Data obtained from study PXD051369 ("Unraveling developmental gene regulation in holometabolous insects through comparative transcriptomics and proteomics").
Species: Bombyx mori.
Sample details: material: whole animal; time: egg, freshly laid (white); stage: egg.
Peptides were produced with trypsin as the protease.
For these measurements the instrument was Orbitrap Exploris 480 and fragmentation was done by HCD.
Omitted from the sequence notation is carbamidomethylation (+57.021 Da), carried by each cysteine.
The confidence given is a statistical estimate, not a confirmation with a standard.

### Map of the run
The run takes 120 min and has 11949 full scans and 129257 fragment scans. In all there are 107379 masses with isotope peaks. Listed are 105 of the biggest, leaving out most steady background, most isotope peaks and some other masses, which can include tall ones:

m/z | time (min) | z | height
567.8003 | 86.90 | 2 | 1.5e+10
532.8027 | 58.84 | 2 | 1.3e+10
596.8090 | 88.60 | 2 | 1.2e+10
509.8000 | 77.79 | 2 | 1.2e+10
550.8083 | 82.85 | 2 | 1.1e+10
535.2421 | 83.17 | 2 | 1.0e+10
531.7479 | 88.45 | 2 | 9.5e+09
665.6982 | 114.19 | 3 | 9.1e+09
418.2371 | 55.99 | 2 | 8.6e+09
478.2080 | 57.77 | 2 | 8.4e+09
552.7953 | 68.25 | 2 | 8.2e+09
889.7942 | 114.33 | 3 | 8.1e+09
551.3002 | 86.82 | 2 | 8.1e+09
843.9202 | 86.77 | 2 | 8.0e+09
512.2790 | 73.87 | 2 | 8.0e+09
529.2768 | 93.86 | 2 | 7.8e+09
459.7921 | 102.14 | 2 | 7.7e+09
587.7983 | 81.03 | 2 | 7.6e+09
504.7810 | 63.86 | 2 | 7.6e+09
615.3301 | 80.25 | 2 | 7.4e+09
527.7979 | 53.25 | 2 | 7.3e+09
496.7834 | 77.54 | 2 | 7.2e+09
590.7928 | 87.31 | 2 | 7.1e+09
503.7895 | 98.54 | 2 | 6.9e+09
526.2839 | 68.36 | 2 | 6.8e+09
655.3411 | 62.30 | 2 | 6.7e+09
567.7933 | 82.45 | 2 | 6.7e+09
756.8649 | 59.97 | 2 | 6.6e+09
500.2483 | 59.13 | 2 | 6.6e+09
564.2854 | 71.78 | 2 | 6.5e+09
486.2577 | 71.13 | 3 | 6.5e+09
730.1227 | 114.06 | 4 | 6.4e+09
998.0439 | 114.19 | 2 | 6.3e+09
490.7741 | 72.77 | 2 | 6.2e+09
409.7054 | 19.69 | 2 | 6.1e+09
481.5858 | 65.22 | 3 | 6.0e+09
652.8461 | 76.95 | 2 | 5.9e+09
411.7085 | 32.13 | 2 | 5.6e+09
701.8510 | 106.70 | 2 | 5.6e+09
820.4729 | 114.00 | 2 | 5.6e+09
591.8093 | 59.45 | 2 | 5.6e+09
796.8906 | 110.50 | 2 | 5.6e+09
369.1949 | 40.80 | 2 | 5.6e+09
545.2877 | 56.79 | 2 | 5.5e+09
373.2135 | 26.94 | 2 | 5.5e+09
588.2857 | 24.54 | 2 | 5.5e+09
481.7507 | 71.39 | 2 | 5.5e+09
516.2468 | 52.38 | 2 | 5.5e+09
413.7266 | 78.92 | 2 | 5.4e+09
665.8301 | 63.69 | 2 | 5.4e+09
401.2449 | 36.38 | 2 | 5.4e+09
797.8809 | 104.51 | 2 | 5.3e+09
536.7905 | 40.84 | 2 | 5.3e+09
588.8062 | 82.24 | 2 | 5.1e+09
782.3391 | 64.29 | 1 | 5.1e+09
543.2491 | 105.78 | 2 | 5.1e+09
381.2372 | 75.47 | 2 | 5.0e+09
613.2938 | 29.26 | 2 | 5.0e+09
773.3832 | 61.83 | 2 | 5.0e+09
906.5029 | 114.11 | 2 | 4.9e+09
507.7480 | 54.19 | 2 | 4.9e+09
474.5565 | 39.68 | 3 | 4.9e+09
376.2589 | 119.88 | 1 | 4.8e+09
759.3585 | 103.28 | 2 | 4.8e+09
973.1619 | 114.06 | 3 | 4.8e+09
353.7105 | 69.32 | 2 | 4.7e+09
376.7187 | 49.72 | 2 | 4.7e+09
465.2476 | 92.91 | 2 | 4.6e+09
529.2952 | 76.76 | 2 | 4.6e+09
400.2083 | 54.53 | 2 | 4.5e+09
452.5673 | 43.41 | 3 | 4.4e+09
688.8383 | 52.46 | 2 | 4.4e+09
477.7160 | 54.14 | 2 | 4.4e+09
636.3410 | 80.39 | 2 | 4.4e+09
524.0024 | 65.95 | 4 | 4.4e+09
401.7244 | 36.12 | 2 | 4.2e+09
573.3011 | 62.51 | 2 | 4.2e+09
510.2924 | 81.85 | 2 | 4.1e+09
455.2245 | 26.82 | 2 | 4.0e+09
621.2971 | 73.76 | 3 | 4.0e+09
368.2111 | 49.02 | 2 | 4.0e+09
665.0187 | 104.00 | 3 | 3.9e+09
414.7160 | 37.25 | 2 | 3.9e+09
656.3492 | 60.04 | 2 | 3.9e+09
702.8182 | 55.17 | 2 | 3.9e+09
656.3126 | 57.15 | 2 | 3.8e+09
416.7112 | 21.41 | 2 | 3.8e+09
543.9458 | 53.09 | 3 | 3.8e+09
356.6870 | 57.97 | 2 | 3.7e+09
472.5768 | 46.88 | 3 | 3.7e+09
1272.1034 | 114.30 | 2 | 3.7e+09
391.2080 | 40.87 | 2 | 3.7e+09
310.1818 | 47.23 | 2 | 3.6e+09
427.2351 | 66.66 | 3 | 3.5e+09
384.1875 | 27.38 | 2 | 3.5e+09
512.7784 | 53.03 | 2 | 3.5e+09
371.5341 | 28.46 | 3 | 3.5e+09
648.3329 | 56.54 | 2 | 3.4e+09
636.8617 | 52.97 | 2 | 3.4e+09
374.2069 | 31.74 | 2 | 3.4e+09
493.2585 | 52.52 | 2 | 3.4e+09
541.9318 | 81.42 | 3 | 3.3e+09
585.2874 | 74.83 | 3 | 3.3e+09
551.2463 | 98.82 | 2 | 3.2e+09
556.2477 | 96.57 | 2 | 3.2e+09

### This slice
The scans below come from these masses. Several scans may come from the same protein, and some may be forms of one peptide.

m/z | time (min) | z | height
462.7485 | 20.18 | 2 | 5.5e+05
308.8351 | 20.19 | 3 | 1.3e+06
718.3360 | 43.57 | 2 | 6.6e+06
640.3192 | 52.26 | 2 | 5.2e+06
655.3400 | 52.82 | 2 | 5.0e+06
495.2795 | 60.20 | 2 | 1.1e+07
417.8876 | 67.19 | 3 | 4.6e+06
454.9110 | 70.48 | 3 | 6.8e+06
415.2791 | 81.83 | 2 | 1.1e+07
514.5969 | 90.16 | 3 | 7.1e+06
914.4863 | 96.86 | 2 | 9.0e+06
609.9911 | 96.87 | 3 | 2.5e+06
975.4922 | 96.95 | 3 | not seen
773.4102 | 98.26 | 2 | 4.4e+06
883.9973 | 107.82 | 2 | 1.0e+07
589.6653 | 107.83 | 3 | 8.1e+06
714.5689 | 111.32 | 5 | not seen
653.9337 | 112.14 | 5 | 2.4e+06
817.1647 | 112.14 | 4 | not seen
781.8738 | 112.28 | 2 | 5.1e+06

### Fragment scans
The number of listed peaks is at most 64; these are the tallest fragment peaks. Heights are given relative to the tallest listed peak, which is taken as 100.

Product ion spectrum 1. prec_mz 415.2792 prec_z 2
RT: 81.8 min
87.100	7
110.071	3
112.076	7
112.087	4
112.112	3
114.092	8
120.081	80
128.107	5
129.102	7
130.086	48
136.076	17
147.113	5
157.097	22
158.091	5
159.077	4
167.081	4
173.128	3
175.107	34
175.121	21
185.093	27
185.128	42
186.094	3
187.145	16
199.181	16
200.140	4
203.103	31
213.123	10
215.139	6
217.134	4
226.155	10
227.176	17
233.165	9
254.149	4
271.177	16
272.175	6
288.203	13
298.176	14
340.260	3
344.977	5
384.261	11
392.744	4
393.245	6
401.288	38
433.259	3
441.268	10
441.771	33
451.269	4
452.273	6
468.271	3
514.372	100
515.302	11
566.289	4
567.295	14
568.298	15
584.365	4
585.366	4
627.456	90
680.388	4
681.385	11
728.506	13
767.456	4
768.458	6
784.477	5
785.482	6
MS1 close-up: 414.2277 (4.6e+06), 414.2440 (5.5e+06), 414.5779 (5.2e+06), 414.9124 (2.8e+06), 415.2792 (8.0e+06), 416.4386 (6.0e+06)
Peptide matches: {"TTILILR": "high"}
Interpreted peaks: 112.09 = Imm-R-NH3, 158.09 = y1-NH3, 175.11 = a2, 175.12 = y1, 185.09 = b2-H2O, 187.15 = internal TI-CO, 199.18 = internal IL-CO, 203.10 = b2, 215.14 = internal TI, 227.18 = internal IL, 271.18 = y2-NH3, 288.20 = y2, 298.18 = b3-H2O, 340.26 = internal ILI, 384.26 = y3-NH3, 401.29 = y3, 514.37 = y4, 627.46 = y5, 728.51 = y6

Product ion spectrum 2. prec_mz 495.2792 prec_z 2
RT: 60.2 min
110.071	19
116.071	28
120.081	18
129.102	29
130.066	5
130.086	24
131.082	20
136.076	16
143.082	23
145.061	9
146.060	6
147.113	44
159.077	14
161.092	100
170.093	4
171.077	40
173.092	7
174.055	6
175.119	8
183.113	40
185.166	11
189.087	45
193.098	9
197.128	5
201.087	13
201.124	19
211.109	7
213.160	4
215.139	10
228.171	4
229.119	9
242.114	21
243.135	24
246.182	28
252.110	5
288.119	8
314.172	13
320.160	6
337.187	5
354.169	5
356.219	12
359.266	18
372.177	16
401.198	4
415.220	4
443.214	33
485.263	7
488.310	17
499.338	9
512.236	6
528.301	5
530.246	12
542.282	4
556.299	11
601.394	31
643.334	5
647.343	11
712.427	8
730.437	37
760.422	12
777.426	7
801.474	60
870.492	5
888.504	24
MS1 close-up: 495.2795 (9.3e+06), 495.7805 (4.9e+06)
Peptide matches: {"TSAELEIVK": "high"}
Interpreted peaks: 129.10 = y1-H2O, 130.09 = y1-NH3, 131.08 = internal SA-CO, 147.11 = y1, 159.08 = internal SA, 161.09 = a2, 171.08 = b2-H2O, 173.09 = internal AE-CO, 185.17 = internal IV-CO, 189.09 = b2, 201.09 = internal AE, 213.16 = internal IV, 215.14 = internal EL-CO, 228.17 = y2-H2O, 242.11 = b3-H2O, 243.14 = internal EL, 246.18 = y2, 288.12 = internal SAE, 314.17 = internal AEL, 354.17 = internal ELE-H2O, 356.22 = internal LEI, 359.27 = y3, 372.18 = internal ELE, 443.21 = internal AELE, 485.26 = internal ELEI, 488.31 = y4, 601.39 = y5, 712.43 = y6-H2O, 730.44 = y6, 801.47 = y7, 870.49 = y8-H2O, 888.50 = y8

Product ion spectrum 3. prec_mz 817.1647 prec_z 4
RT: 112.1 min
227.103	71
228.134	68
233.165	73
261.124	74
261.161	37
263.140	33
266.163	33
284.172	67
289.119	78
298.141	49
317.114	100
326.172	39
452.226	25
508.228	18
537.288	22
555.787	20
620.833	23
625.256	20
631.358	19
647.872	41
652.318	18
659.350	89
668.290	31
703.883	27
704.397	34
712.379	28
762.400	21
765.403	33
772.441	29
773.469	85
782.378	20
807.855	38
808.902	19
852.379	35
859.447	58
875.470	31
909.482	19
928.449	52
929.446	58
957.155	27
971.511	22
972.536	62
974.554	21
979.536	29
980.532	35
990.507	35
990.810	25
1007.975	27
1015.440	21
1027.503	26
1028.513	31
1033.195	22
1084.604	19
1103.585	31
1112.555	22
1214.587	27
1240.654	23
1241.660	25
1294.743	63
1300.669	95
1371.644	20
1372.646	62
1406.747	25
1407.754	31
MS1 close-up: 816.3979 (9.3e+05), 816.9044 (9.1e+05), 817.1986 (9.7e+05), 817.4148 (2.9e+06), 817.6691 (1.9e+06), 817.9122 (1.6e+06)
Peptide matches: {"APEVLFRPDLIGEECEGLHEVLMFSIHK": "fairly high"}
Interpreted peaks: 266.16 = y2-H2O, 284.17 = y2, 298.14 = b3, 620.83 = y10++, 631.36 = y5, 762.40 = y6, 875.47 = y7, 928.45 = b16++, 957.16 = y24+++, 974.55 = y8, 1007.98 = y17++, 1033.20 = y26+++, 1103.59 = y9, 1112.56 = y19-NH3++, 1240.65 = y10, 1241.66 = y10 13C

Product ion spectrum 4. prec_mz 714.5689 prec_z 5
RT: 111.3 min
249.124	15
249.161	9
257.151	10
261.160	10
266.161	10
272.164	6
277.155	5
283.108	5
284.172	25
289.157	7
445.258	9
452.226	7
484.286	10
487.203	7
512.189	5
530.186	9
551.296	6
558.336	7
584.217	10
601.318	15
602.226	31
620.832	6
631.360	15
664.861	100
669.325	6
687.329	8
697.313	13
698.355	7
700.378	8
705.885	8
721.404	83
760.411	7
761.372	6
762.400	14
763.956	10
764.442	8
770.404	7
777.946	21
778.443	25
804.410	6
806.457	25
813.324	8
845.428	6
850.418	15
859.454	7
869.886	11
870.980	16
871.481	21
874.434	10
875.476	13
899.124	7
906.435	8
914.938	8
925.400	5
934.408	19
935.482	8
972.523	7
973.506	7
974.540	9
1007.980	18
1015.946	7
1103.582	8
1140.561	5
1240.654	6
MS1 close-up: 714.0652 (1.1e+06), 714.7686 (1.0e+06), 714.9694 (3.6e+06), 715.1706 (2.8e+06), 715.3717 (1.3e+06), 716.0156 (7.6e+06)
Compared with scan 3, the neutral mass is about 303.18 Da heavier. Recurring here: that scan's y5, y6, y7, y8, y9, y10, y10++ and y17++. Shifted by that mass: that scan's b3 to 601.32 (b5 here).
Peptide matches: {"FRAPEVLFRPDLIGEECEGLHEVLMFSIHK": "high"}
Interpreted peaks: 261.16 = internal LF, 266.16 = y2-H2O, 284.17 = y2, 484.29 = y4, 601.32 = b5, 620.83 = y10++, 631.36 = y5, 664.86 = b11++, 700.38 = b6, 705.89 = y12++, 721.40 = b12++, 762.40 = y6, 770.40 = y13++, 777.95 = b13++, 778.44 = b13++ 13C, 806.46 = b14++, 850.42 = y14++, 870.98 = b15++, 871.48 = b15++ 13C, 875.48 = y7, 906.44 = y15-NH3++, 914.94 = y15++, 974.54 = y8, 1007.98 = y17++, 1103.58 = y9, 1240.65 = y10

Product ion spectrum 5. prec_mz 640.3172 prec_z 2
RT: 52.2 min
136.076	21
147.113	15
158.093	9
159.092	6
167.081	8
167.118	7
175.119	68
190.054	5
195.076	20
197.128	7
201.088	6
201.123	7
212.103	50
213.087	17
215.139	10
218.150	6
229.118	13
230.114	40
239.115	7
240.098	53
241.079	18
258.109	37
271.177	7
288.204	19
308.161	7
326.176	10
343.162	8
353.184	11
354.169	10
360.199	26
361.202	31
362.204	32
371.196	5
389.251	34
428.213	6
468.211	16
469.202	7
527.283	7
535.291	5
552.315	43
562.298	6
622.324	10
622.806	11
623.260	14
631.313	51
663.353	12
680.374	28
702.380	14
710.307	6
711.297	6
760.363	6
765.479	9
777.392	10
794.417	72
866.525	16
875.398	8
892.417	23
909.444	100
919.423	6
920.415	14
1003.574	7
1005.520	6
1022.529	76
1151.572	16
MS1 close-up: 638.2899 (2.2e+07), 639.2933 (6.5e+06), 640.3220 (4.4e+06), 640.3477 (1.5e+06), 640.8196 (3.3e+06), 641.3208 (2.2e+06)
Peptide matches: {"QEIDNQYTLR": "high"}
Interpreted peaks: 136.08 = Imm-Y, 158.09 = y1-NH3, 175.12 = y1, 197.13 = internal TL-H2O, 201.12 = internal ID-CO, 215.14 = internal TL, 229.12 = internal ID, 230.11 = a2, 240.10 = b2-H2O, 241.08 = b2-NH3, 258.11 = b2, 271.18 = y2-NH3, 288.20 = y2, 343.16 = internal IDN, 353.18 = b3-H2O, 354.17 = b3-NH3, 371.20 = b3, 389.25 = y3, 468.21 = b4-H2O, 535.29 = y4-NH3, 552.32 = y4, 631.31 = prec-H2O++, 663.35 = y5-NH3, 680.37 = y5, 710.31 = b6-H2O, 711.30 = b6-NH3, 777.39 = y6-NH3, 794.42 = y6, 892.42 = y7-NH3, 909.44 = y7, 1022.53 = y8, 1151.57 = y9

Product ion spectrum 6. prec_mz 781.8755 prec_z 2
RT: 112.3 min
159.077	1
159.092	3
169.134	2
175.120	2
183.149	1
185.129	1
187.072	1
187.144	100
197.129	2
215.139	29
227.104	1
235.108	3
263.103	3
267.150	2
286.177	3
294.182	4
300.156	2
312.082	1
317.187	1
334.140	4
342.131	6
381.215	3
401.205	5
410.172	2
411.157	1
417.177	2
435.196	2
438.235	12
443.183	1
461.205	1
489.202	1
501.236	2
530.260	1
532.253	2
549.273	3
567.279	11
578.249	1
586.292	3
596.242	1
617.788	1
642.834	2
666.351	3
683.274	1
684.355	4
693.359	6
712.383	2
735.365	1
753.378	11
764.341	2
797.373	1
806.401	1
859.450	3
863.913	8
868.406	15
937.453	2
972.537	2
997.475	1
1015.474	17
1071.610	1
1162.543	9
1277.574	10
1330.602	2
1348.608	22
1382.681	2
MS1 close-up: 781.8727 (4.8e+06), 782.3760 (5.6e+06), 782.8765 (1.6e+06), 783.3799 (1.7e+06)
Peptide matches: {"TIADFFDSVEGSFK": "high"}
Interpreted peaks: 159.08 = internal AD-CO, 185.13 = internal IA, 187.07 = internal AD, 187.14 = a2, 197.13 = b2-H2O, 215.14 = b2, 235.11 = internal SF, 263.10 = internal DF, 286.18 = b3, 294.18 = y2, 300.16 = internal IAD, 334.14 = internal ADF, 381.22 = y3, 401.21 = b4, 410.17 = internal DFF, 438.24 = y4, 530.26 = b5-H2O, 549.27 = y5-H2O, 567.28 = y5, 666.35 = y6, 735.37 = y7-H2O, 753.38 = y7, 868.41 = y8, 1015.47 = y9, 1162.54 = y10, 1277.57 = y11, 1330.60 = y12-H2O, 1348.61 = y12

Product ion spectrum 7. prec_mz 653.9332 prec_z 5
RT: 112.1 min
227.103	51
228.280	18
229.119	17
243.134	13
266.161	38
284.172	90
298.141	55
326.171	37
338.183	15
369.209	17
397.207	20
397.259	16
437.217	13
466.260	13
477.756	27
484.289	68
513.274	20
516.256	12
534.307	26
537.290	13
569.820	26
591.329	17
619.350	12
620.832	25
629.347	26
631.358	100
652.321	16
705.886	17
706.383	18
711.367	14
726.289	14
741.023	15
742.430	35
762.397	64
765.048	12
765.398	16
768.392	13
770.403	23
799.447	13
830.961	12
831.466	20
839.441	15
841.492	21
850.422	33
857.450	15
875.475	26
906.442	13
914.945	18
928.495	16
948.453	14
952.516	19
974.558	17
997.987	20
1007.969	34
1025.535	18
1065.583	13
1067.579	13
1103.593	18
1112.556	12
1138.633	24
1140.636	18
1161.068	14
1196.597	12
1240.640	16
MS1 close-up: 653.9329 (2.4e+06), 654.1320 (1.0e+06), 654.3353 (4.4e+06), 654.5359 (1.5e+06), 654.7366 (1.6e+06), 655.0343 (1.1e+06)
The same neutral mass as scan 3, at another charge and at about the same time. Shared peaks include scan 3's y5, y6, y7, y8, y9, y10, y10++ and y17++.
Peptide matches: {"APEVLFRPDLIGEECEGLHEVLMFSIHK": "high"}
Interpreted peaks: 227.10 = internal PE, 229.12 = internal EV, 266.16 = y2-H2O, 284.17 = y2, 298.14 = b3, 326.17 = internal PEV, 338.18 = internal SIH, 397.21 = b4, 397.26 = y3, 437.22 = internal EGLH, 484.29 = y4, 513.27 = b9++, 516.26 = internal FRPD, 569.82 = b10++, 620.83 = y10++, 631.36 = y5, 705.89 = y12++, 706.38 = y12++ 13C, 742.43 = internal PEVLFR, 762.40 = y6, 770.40 = y13++, 850.42 = y14++, 875.48 = y7, 906.44 = y15-NH3++, 914.95 = y15++, 948.45 = b17-NH3++, 974.56 = y8, 1007.97 = y17++, 1025.54 = b9, 1103.59 = y9, 1112.56 = y19-NH3++, 1138.63 = b10, 1240.64 = y10

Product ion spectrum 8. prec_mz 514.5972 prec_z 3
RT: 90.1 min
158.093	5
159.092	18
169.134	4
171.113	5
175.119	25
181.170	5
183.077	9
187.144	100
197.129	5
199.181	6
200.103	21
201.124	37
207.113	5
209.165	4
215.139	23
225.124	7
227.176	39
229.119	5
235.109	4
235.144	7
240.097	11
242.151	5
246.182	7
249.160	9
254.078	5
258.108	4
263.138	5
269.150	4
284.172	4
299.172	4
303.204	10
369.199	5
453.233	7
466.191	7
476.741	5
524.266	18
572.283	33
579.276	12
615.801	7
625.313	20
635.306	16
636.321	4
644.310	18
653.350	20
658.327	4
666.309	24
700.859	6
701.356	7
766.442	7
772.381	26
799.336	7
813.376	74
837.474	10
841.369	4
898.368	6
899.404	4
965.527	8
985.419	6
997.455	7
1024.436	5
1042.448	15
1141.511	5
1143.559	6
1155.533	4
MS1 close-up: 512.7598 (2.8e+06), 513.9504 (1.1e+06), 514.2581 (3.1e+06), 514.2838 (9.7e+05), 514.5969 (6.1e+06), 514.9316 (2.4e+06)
Peptide matches: no confident match
Some peaks fit a peptide that may have been co-isolated: AQVYIQAIGNLGHR (3+), giving 175.12 = y1, 200.10 = b2, 299.17 = b3, 369.20 = y3, 653.35 = y6, 837.47 = y8, 965.53 = y9

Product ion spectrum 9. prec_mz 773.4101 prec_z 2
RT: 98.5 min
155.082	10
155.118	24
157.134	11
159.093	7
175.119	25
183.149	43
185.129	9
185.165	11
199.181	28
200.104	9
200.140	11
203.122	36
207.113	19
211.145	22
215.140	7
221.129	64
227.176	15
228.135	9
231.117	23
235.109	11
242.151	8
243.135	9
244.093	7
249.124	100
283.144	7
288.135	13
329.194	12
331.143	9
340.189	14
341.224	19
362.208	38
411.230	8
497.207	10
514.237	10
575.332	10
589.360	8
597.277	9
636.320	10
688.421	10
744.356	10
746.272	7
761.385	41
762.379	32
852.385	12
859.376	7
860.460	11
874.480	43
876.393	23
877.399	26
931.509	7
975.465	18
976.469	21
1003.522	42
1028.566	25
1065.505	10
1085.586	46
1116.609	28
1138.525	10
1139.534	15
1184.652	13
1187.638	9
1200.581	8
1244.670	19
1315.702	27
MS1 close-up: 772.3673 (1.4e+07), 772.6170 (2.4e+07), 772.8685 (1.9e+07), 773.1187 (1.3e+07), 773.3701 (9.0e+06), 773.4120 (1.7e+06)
Peptide matches: {"VMAGALEGEIFVGPR": "high"}
Interpreted peaks: 175.12 = y1, 200.10 = internal AGA, 203.12 = a2, 231.12 = b2, 242.15 = internal GAL, 329.19 = y3, 331.14 = internal MAGA, 575.33 = y5, 688.42 = y6, 874.48 = y8, 1003.52 = y9, 1116.61 = y10, 1187.64 = y11, 1244.67 = y12, 1315.70 = y13
Likely co-fragmented peptide: TFLVGPAVGDTIEVK (2+), giving 249.12 = b2, 362.21 = b3, 589.36 = y5, 931.51 = y9, 1028.57 = y10, 1085.59 = y11, 1184.65 = y12

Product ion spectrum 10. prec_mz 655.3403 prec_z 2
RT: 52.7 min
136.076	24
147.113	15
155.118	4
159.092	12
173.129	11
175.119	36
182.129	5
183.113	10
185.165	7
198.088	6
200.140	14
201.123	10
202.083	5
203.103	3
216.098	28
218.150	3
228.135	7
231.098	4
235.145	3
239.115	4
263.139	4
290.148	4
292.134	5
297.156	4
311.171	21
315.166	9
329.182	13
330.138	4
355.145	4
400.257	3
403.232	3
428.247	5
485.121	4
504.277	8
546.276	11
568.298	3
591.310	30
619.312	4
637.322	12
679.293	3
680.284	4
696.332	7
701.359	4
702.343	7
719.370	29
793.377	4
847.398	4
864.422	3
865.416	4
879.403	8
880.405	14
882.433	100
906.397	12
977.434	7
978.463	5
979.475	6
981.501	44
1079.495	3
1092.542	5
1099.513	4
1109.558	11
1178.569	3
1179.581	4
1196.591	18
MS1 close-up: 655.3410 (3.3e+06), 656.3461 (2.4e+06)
Peptide matches: {"ISQVYQSTLDR": "high"}
Interpreted peaks: 136.08 = Imm-Y, 173.13 = a2, 175.12 = y1, 183.11 = b2-H2O, 198.09 = internal SQ-H2O, 200.14 = internal QV-CO, 201.12 = b2, 216.10 = internal SQ, 228.14 = internal QV, 235.15 = internal VY-CO, 263.14 = internal VY, 290.15 = y2, 297.16 = internal SQV-H2O, 311.17 = b3-H2O, 315.17 = internal SQV, 329.18 = b3, 400.26 = a4, 403.23 = y3, 428.25 = b4, 504.28 = y4, 546.28 = y9-H2O++, 591.31 = b5, 701.36 = b6-H2O, 702.34 = b6-NH3, 719.37 = b6, 864.42 = y7-H2O, 882.43 = y7, 981.50 = y8, 1092.54 = y9-NH3, 1109.56 = y9, 1178.57 = y10-H2O, 1179.58 = y10-H2O 13C, 1196.59 = y10

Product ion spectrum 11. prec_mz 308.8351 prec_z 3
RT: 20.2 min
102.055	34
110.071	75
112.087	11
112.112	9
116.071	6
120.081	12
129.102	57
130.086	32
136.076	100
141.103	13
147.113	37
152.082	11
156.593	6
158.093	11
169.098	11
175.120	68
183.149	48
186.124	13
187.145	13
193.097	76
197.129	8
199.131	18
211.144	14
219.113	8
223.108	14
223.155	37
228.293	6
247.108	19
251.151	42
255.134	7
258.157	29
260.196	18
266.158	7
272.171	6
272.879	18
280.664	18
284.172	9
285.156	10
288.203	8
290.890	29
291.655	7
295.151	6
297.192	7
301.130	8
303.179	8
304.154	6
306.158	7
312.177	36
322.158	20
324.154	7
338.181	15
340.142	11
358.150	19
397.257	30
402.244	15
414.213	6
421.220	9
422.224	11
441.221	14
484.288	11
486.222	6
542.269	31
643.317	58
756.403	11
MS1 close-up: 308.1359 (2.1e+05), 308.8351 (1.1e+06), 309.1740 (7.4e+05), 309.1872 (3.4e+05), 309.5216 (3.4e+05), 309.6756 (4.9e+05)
Peptide matches: {"APITTEHR": "high"}
Interpreted peaks: 102.06 = Imm-E, 110.07 = Imm-H, 112.09 = Imm-R-NH3, 141.10 = a2, 156.59 = y2++, 158.09 = y1-NH3, 169.10 = b2, 175.12 = y1, 285.16 = y7+++, 295.15 = y2-NH3, 312.18 = y2, 322.16 = y5++, 441.22 = y3, 542.27 = y4, 643.32 = y5, 756.40 = y6

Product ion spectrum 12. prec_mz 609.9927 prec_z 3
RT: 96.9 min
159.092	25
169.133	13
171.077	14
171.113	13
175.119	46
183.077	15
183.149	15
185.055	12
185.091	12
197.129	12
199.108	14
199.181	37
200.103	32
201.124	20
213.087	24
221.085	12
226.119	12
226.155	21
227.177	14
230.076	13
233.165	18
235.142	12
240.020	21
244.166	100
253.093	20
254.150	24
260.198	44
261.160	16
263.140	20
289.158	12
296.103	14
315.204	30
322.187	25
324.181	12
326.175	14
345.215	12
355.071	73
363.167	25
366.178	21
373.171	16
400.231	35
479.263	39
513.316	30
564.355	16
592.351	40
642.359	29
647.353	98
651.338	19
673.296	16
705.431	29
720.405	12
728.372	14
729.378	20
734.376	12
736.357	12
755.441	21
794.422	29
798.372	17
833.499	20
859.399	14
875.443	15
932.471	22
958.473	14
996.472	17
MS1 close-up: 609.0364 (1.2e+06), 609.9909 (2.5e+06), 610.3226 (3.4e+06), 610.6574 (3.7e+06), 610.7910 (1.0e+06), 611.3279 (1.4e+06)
Peptide matches: {"AQYVLPDGTQLEIGPAR": "fairly high"}
Interpreted peaks: 175.12 = y1, 183.08 = b2-NH3, 200.10 = b2, 363.17 = b3, 400.23 = y4, 513.32 = y5, 642.36 = y6, 755.44 = y7

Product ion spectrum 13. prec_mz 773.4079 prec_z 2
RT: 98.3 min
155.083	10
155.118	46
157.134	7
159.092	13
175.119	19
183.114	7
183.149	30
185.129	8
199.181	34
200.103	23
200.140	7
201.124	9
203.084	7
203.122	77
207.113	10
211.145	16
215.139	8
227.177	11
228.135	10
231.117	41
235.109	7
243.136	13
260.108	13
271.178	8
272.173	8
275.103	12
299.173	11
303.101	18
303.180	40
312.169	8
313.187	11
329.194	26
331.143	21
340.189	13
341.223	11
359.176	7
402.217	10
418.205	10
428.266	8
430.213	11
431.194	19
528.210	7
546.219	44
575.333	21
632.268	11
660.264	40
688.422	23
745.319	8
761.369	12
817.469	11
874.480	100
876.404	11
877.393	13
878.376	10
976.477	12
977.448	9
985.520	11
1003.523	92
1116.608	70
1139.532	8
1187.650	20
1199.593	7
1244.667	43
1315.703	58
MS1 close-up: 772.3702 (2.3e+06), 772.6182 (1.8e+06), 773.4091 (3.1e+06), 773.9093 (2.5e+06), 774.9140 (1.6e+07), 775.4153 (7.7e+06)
The same precursor as scan 9 and at about the same time. The peaks in common include that scan's y5, y6, y8, y9, y10, y11, y12 and y13.
Peptide matches: {"VMAGALEGEIFVGPR": "high"}
Interpreted peaks: 155.08 = internal GP, 157.13 = internal AL-CO, 175.12 = y1, 185.13 = internal AL, 200.10 = internal AGA, 203.08 = internal MA, 203.12 = a2, 215.14 = internal LE-CO, 231.12 = b2, 243.14 = internal LE, 260.11 = internal MAG, 272.17 = y2, 312.17 = y3-NH3, 313.19 = internal AGAL, 329.19 = y3, 331.14 = internal MAGA, 359.18 = b4, 402.22 = a5, 428.27 = y4, 430.21 = b5, 575.33 = y5, 688.42 = y6, 874.48 = y8, 985.52 = y9-H2O, 1003.52 = y9, 1116.61 = y10, 1187.65 = y11, 1244.67 = y12, 1315.70 = y13

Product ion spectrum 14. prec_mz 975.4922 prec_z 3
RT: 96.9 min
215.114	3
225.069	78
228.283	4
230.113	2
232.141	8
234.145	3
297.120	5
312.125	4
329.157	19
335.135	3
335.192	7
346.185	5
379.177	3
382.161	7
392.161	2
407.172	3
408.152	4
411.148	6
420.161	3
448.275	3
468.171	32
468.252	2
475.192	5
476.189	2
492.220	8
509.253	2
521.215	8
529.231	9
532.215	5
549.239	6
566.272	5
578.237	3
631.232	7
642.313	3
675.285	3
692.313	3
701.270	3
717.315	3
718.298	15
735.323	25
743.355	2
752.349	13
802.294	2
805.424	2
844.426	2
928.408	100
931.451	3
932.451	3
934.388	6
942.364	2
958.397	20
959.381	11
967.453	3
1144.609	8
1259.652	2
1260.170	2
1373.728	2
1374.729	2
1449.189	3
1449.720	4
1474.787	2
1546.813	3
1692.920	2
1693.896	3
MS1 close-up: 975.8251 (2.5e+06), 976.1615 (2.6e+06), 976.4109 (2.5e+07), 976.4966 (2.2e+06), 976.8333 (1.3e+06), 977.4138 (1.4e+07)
Peptide matches: unidentified

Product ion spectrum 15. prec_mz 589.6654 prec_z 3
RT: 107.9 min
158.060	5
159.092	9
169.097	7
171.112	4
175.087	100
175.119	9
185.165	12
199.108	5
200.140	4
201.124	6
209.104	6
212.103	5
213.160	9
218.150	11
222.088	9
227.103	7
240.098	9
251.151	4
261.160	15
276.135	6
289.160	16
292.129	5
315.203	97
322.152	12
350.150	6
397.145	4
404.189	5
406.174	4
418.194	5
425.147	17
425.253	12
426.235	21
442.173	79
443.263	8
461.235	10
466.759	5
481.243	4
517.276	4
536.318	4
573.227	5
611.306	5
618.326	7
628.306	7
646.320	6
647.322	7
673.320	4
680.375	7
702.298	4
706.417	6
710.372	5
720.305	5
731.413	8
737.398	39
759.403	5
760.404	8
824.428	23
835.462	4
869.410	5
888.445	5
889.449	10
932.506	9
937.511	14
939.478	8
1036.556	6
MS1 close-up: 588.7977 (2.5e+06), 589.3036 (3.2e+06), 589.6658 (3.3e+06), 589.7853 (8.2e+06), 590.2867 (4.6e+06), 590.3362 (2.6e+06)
Peptide matches: {"VLYQNIVLSGGSTLFR": "high"}
Interpreted peaks: 175.12 = y1, 185.17 = a2, 213.16 = b2, 536.32 = y4, 618.33 = b5, 680.38 = y6, 731.41 = b6, 737.40 = y7, 824.43 = y8, 937.51 = y9

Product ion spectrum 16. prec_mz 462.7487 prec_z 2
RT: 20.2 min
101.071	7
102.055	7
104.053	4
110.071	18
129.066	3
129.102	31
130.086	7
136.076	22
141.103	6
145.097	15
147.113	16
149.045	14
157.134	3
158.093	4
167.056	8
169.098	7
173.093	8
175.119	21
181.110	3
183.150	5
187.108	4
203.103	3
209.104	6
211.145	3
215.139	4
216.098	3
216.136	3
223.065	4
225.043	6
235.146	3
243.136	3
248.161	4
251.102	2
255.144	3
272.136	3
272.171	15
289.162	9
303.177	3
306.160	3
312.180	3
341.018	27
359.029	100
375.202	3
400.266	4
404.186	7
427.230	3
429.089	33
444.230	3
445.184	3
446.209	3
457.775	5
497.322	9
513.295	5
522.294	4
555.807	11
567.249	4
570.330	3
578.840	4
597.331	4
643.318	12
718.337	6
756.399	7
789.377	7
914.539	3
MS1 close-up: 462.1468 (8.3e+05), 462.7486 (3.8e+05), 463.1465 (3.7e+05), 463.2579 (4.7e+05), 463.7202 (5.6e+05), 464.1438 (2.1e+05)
Same neutral mass as scan 11, at another charge and at about the same time. The peaks in common include that scan's b2, y1, y2, y5 and y6.
Peptide matches: {"APITTEHR": "fairly high"}
Interpreted peaks: 102.06 = Imm-E, 110.07 = Imm-H, 141.10 = a2, 158.09 = y1-NH3, 169.10 = b2, 175.12 = y1, 312.18 = y2, 427.23 = y7++, 643.32 = y5, 756.40 = y6

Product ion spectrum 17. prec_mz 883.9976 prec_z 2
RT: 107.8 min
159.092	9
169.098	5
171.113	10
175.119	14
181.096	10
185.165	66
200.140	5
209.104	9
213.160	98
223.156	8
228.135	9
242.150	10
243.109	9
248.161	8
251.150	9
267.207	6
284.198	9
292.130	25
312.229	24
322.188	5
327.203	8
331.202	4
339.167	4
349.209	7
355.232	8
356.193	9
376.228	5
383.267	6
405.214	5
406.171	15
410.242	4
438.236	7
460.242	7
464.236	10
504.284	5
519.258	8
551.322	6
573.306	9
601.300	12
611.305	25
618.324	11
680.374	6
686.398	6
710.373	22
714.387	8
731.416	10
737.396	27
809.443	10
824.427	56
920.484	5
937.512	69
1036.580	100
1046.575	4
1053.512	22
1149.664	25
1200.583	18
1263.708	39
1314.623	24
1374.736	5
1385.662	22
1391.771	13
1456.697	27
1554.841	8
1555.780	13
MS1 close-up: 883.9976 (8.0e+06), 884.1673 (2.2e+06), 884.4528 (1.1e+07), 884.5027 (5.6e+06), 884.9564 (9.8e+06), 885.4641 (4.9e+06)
The same neutral mass as scan 15, in a different charge state and at about the same time. Shared peaks include scan 15's b2, b5, b6, y1, y6, y7, y8 and y9.
Peptide matches: {"VLYQNIVLSGGSTLFR": "high"}
Interpreted peaks: 175.12 = y1, 185.17 = a2, 200.14 = internal NI-CO, 213.16 = b2, 228.14 = internal NI, 243.11 = internal QN, 292.13 = internal YQ, 322.19 = y2, 327.20 = internal NIV, 356.19 = internal QNI, 376.23 = b3, 405.21 = internal LYQ, 406.17 = internal YQN, 504.28 = b4, 519.26 = internal LYQN, 601.30 = b5-NH3, 618.32 = b5, 680.37 = y6, 714.39 = b6-NH3, 731.42 = b6, 737.40 = y7, 824.43 = y8, 920.48 = y9-NH3, 937.51 = y9, 1036.58 = y10, 1149.66 = y11, 1263.71 = y12, 1374.74 = y13-NH3, 1391.77 = y13, 1554.84 = y14
Likely co-fragmented peptide: VLVAANFDEVVFDTTK (2+), giving 248.16 = y2, 312.23 = b3, 349.21 = y3, 383.27 = b4, 464.24 = y4, 611.31 = y5, 710.37 = y6, 809.44 = y7, 1053.51 = y9, 1200.58 = y10, 1314.62 = y11, 1385.66 = y12, 1456.70 = y13

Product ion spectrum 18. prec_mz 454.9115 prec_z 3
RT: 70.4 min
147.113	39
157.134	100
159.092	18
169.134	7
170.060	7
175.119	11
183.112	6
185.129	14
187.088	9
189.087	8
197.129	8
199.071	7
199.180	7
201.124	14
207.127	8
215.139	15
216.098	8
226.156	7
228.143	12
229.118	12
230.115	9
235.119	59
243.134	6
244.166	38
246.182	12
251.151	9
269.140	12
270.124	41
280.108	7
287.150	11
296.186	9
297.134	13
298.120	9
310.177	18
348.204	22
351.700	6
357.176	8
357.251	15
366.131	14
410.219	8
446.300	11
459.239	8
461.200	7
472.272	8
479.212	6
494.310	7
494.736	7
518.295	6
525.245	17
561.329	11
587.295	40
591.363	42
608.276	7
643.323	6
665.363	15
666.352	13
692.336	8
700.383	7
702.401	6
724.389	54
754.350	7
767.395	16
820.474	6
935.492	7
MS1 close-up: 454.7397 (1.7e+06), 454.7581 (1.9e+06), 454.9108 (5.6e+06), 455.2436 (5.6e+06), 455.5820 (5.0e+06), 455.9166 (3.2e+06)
Peptide matches: {"QWLDTQPHLPK": "high"}
Interpreted peaks: 147.11 = y1, 159.09 = Imm-W, 226.16 = y2-H2O, 244.17 = y2, 287.15 = a2, 296.19 = y5++, 297.13 = b2-H2O, 298.12 = b2-NH3, 348.20 = internal PHL, 351.70 = y6-NH3++, 357.25 = y3, 410.22 = b3-H2O, 494.31 = y4, 494.74 = b8-H2O++, 525.25 = b4-H2O, 591.36 = y5, 702.40 = y6-NH3, 754.35 = b6-H2O, 820.47 = y7, 935.49 = y8
Likely co-fragmented peptide: RAPFDLFENKK (3+), giving 518.30 = y4, 587.30 = b5, 665.36 = y5, 700.38 = b6

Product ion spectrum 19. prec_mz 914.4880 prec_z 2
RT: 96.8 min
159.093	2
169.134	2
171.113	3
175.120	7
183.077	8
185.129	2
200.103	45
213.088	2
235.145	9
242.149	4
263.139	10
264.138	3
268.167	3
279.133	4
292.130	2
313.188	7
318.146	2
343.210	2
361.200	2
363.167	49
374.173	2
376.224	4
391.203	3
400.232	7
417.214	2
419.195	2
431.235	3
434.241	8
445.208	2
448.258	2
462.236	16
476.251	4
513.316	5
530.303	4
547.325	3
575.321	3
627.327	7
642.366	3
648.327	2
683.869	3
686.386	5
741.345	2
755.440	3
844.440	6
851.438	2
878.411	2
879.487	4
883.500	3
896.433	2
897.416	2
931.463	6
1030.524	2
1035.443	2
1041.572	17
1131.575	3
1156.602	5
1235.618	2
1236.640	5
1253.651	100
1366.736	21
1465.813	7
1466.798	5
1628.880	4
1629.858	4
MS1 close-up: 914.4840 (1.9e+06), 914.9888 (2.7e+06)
The same neutral mass as scan 12, at another charge and at about the same time. The peaks in common include scan 12's b2, b3, y1, y4, y5 and y7.
Peptide matches: {"AQYVLPDGTQLEIGPAR": "high"}
Interpreted peaks: 171.11 = internal IG, 175.12 = y1, 183.08 = b2-NH3, 200.10 = b2, 213.09 = internal PD, 235.15 = internal YV-CO, 242.15 = internal QL, 263.14 = internal YV, 268.17 = internal IGP, 292.13 = internal QY, 343.21 = y3, 363.17 = b3, 376.22 = internal YVL, 400.23 = y4, 434.24 = a4, 445.21 = b4-NH3, 462.24 = b4, 513.32 = y5, 547.33 = a5, 575.32 = b5, 627.33 = y12++, 683.87 = y13++, 755.44 = y7, 883.50 = y8, 1041.57 = y10, 1156.60 = y11, 1253.65 = y12, 1366.74 = y13, 1465.81 = y14, 1628.88 = y15

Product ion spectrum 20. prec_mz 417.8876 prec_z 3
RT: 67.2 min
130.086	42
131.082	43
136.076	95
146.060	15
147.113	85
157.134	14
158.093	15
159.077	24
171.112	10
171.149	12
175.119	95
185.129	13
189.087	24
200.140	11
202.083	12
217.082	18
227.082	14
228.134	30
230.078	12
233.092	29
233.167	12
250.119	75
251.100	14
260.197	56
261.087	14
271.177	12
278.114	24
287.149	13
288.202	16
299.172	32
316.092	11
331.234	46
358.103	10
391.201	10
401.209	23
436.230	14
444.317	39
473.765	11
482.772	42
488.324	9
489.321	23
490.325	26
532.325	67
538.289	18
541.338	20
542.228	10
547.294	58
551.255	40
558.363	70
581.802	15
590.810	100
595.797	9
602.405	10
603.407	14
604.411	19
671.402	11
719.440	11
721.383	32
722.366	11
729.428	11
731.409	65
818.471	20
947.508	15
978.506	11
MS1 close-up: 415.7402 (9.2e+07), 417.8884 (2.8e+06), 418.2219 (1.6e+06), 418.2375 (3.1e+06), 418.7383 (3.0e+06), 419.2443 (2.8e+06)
Peptide matches: {"ASEEFRPFIR": "high"}
Interpreted peaks: 131.08 = a2, 158.09 = y1-NH3, 159.08 = b2, 175.12 = y1, 271.18 = y2-NH3, 288.20 = y2, 473.77 = y7-H2O++, 482.77 = y7++, 532.33 = y4, 538.29 = y8-H2O++, 547.29 = y8++, 581.80 = y9-H2O++, 590.81 = y9++, 671.40 = y5-NH3, 818.47 = y6-NH3, 947.51 = y7-NH3

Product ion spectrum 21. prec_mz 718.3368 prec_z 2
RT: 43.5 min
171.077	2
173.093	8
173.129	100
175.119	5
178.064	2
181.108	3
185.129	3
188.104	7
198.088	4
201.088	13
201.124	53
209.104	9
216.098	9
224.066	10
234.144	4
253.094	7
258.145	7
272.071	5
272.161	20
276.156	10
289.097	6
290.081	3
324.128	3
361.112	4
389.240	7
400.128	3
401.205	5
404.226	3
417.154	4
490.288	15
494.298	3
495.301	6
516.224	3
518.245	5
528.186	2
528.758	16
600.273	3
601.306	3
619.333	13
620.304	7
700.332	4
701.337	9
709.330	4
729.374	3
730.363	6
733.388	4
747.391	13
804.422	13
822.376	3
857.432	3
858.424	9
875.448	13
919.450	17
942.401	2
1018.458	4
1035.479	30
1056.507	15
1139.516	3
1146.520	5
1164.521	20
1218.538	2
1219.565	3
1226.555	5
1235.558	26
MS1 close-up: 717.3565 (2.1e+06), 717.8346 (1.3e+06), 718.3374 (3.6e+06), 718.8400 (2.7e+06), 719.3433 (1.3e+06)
Peptide matches: {"SLAECQQETLEK": "fairly high"}
Interpreted peaks: 173.09 = internal AE-CO, 173.13 = a2, 185.13 = internal LA, 201.09 = internal AE, 201.12 = b2, 258.15 = y2-H2O, 272.07 = internal EC-H2O, 272.16 = b3, 276.16 = y2, 289.10 = internal CQ, 290.08 = internal EC, 389.24 = y3, 401.21 = b4, 417.15 = internal CQQ, 490.29 = y4, 518.25 = y8++, 619.33 = y5, 709.33 = prec-H2O++, 729.37 = y6-H2O, 730.36 = y6-NH3, 747.39 = y6, 857.43 = y7-H2O, 858.42 = y7-NH3, 875.45 = y7, 1018.46 = y8-NH3, 1035.48 = y8, 1146.52 = y9-H2O, 1164.52 = y9, 1218.54 = y10-NH3, 1235.56 = y10

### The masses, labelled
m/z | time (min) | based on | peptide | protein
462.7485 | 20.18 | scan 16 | APITTEHR | Uncharacterized protein (A0A8R2QYI5)
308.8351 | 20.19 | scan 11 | APITTEHR | Uncharacterized protein (A0A8R2QYI5)
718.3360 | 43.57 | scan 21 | SLAECQQETLEK | CRAL-TRIO domain-containing protein (A0A8R1WF07)
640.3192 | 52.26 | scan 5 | QEIDNQYTLR | CRAL-TRIO domain-containing protein (A0A8R1WF07)
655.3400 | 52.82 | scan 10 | ISQVYQSTLDR | Protein RER1 (A0A8R1WIH0)
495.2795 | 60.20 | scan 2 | TSAELEIVK | ARP1 actin-related protein 1-like protein A (Q1HQC8)
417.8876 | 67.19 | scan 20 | ASEEFRPFIR | Protein RER1 (A0A8R1WIH0)
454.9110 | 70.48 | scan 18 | QWLDTQPHLPK | CRAL-TRIO domain-containing protein (A0A8R1WF07)
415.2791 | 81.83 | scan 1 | TTILILR | a variant or close relative of Uncharacterized protein (A0A8R2QYI5)
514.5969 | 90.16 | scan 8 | no label | -
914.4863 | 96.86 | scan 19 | AQYVLPDGTQLEIGPAR | ARP1 actin-related protein 1-like protein A (Q1HQC8)
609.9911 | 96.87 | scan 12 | AQYVLPDGTQLEIGPAR | ARP1 actin-related protein 1-like protein A (Q1HQC8)
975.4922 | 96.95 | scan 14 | no label | -
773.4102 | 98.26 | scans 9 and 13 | VMAGALEGEIFVGPR | ARP1 actin-related protein 1-like protein A (Q1HQC8)
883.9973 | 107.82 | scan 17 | VLYQNIVLSGGSTLFR | ARP1 actin-related protein 1-like protein A (Q1HQC8)
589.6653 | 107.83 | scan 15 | VLYQNIVLSGGSTLFR | ARP1 actin-related protein 1-like protein A (Q1HQC8)
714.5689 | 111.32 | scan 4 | FRAPEVLFRPDLIGEECEGLHEVLMFSIHK | ARP1 actin-related protein 1-like protein A (Q1HQC8)
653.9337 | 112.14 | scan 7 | APEVLFRPDLIGEECEGLHEVLMFSIHK | ARP1 actin-related protein 1-like protein A (Q1HQC8)
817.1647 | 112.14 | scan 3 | APEVLFRPDLIGEECEGLHEVLMFSIHK | ARP1 actin-related protein 1-like protein A (Q1HQC8)
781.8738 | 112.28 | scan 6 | TIADFFDSVEGSFK | CRAL-TRIO domain-containing protein (A0A8R1WF07)

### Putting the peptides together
- Scans 1, 11 and 16: 2 peptides of Uncharacterized protein (A0A8R2QYI5) or of its close relatives.
- Scans 2, 3, 4, 7, 9, 12, 13, 15, 17 and 19: 6 peptides of ARP1 actin-related protein 1-like protein A (732868, Q1HQC8). These scans cover residues 47-61, 207-215, 239-285 and 293-308 of its 376 residues.
- Scans 5, 6, 18 and 21: 4 peptides of CRAL-TRIO domain-containing protein (A0A8R1WF07). These scans cover residues 29-39, 62-71, 245-256 and 283-296 of its 301 residues.
- Scans 10 and 20: 2 peptides of Protein RER1 (A0A8R1WIH0). These scans cover residues 24-34 and 105-114 of its 194 residues.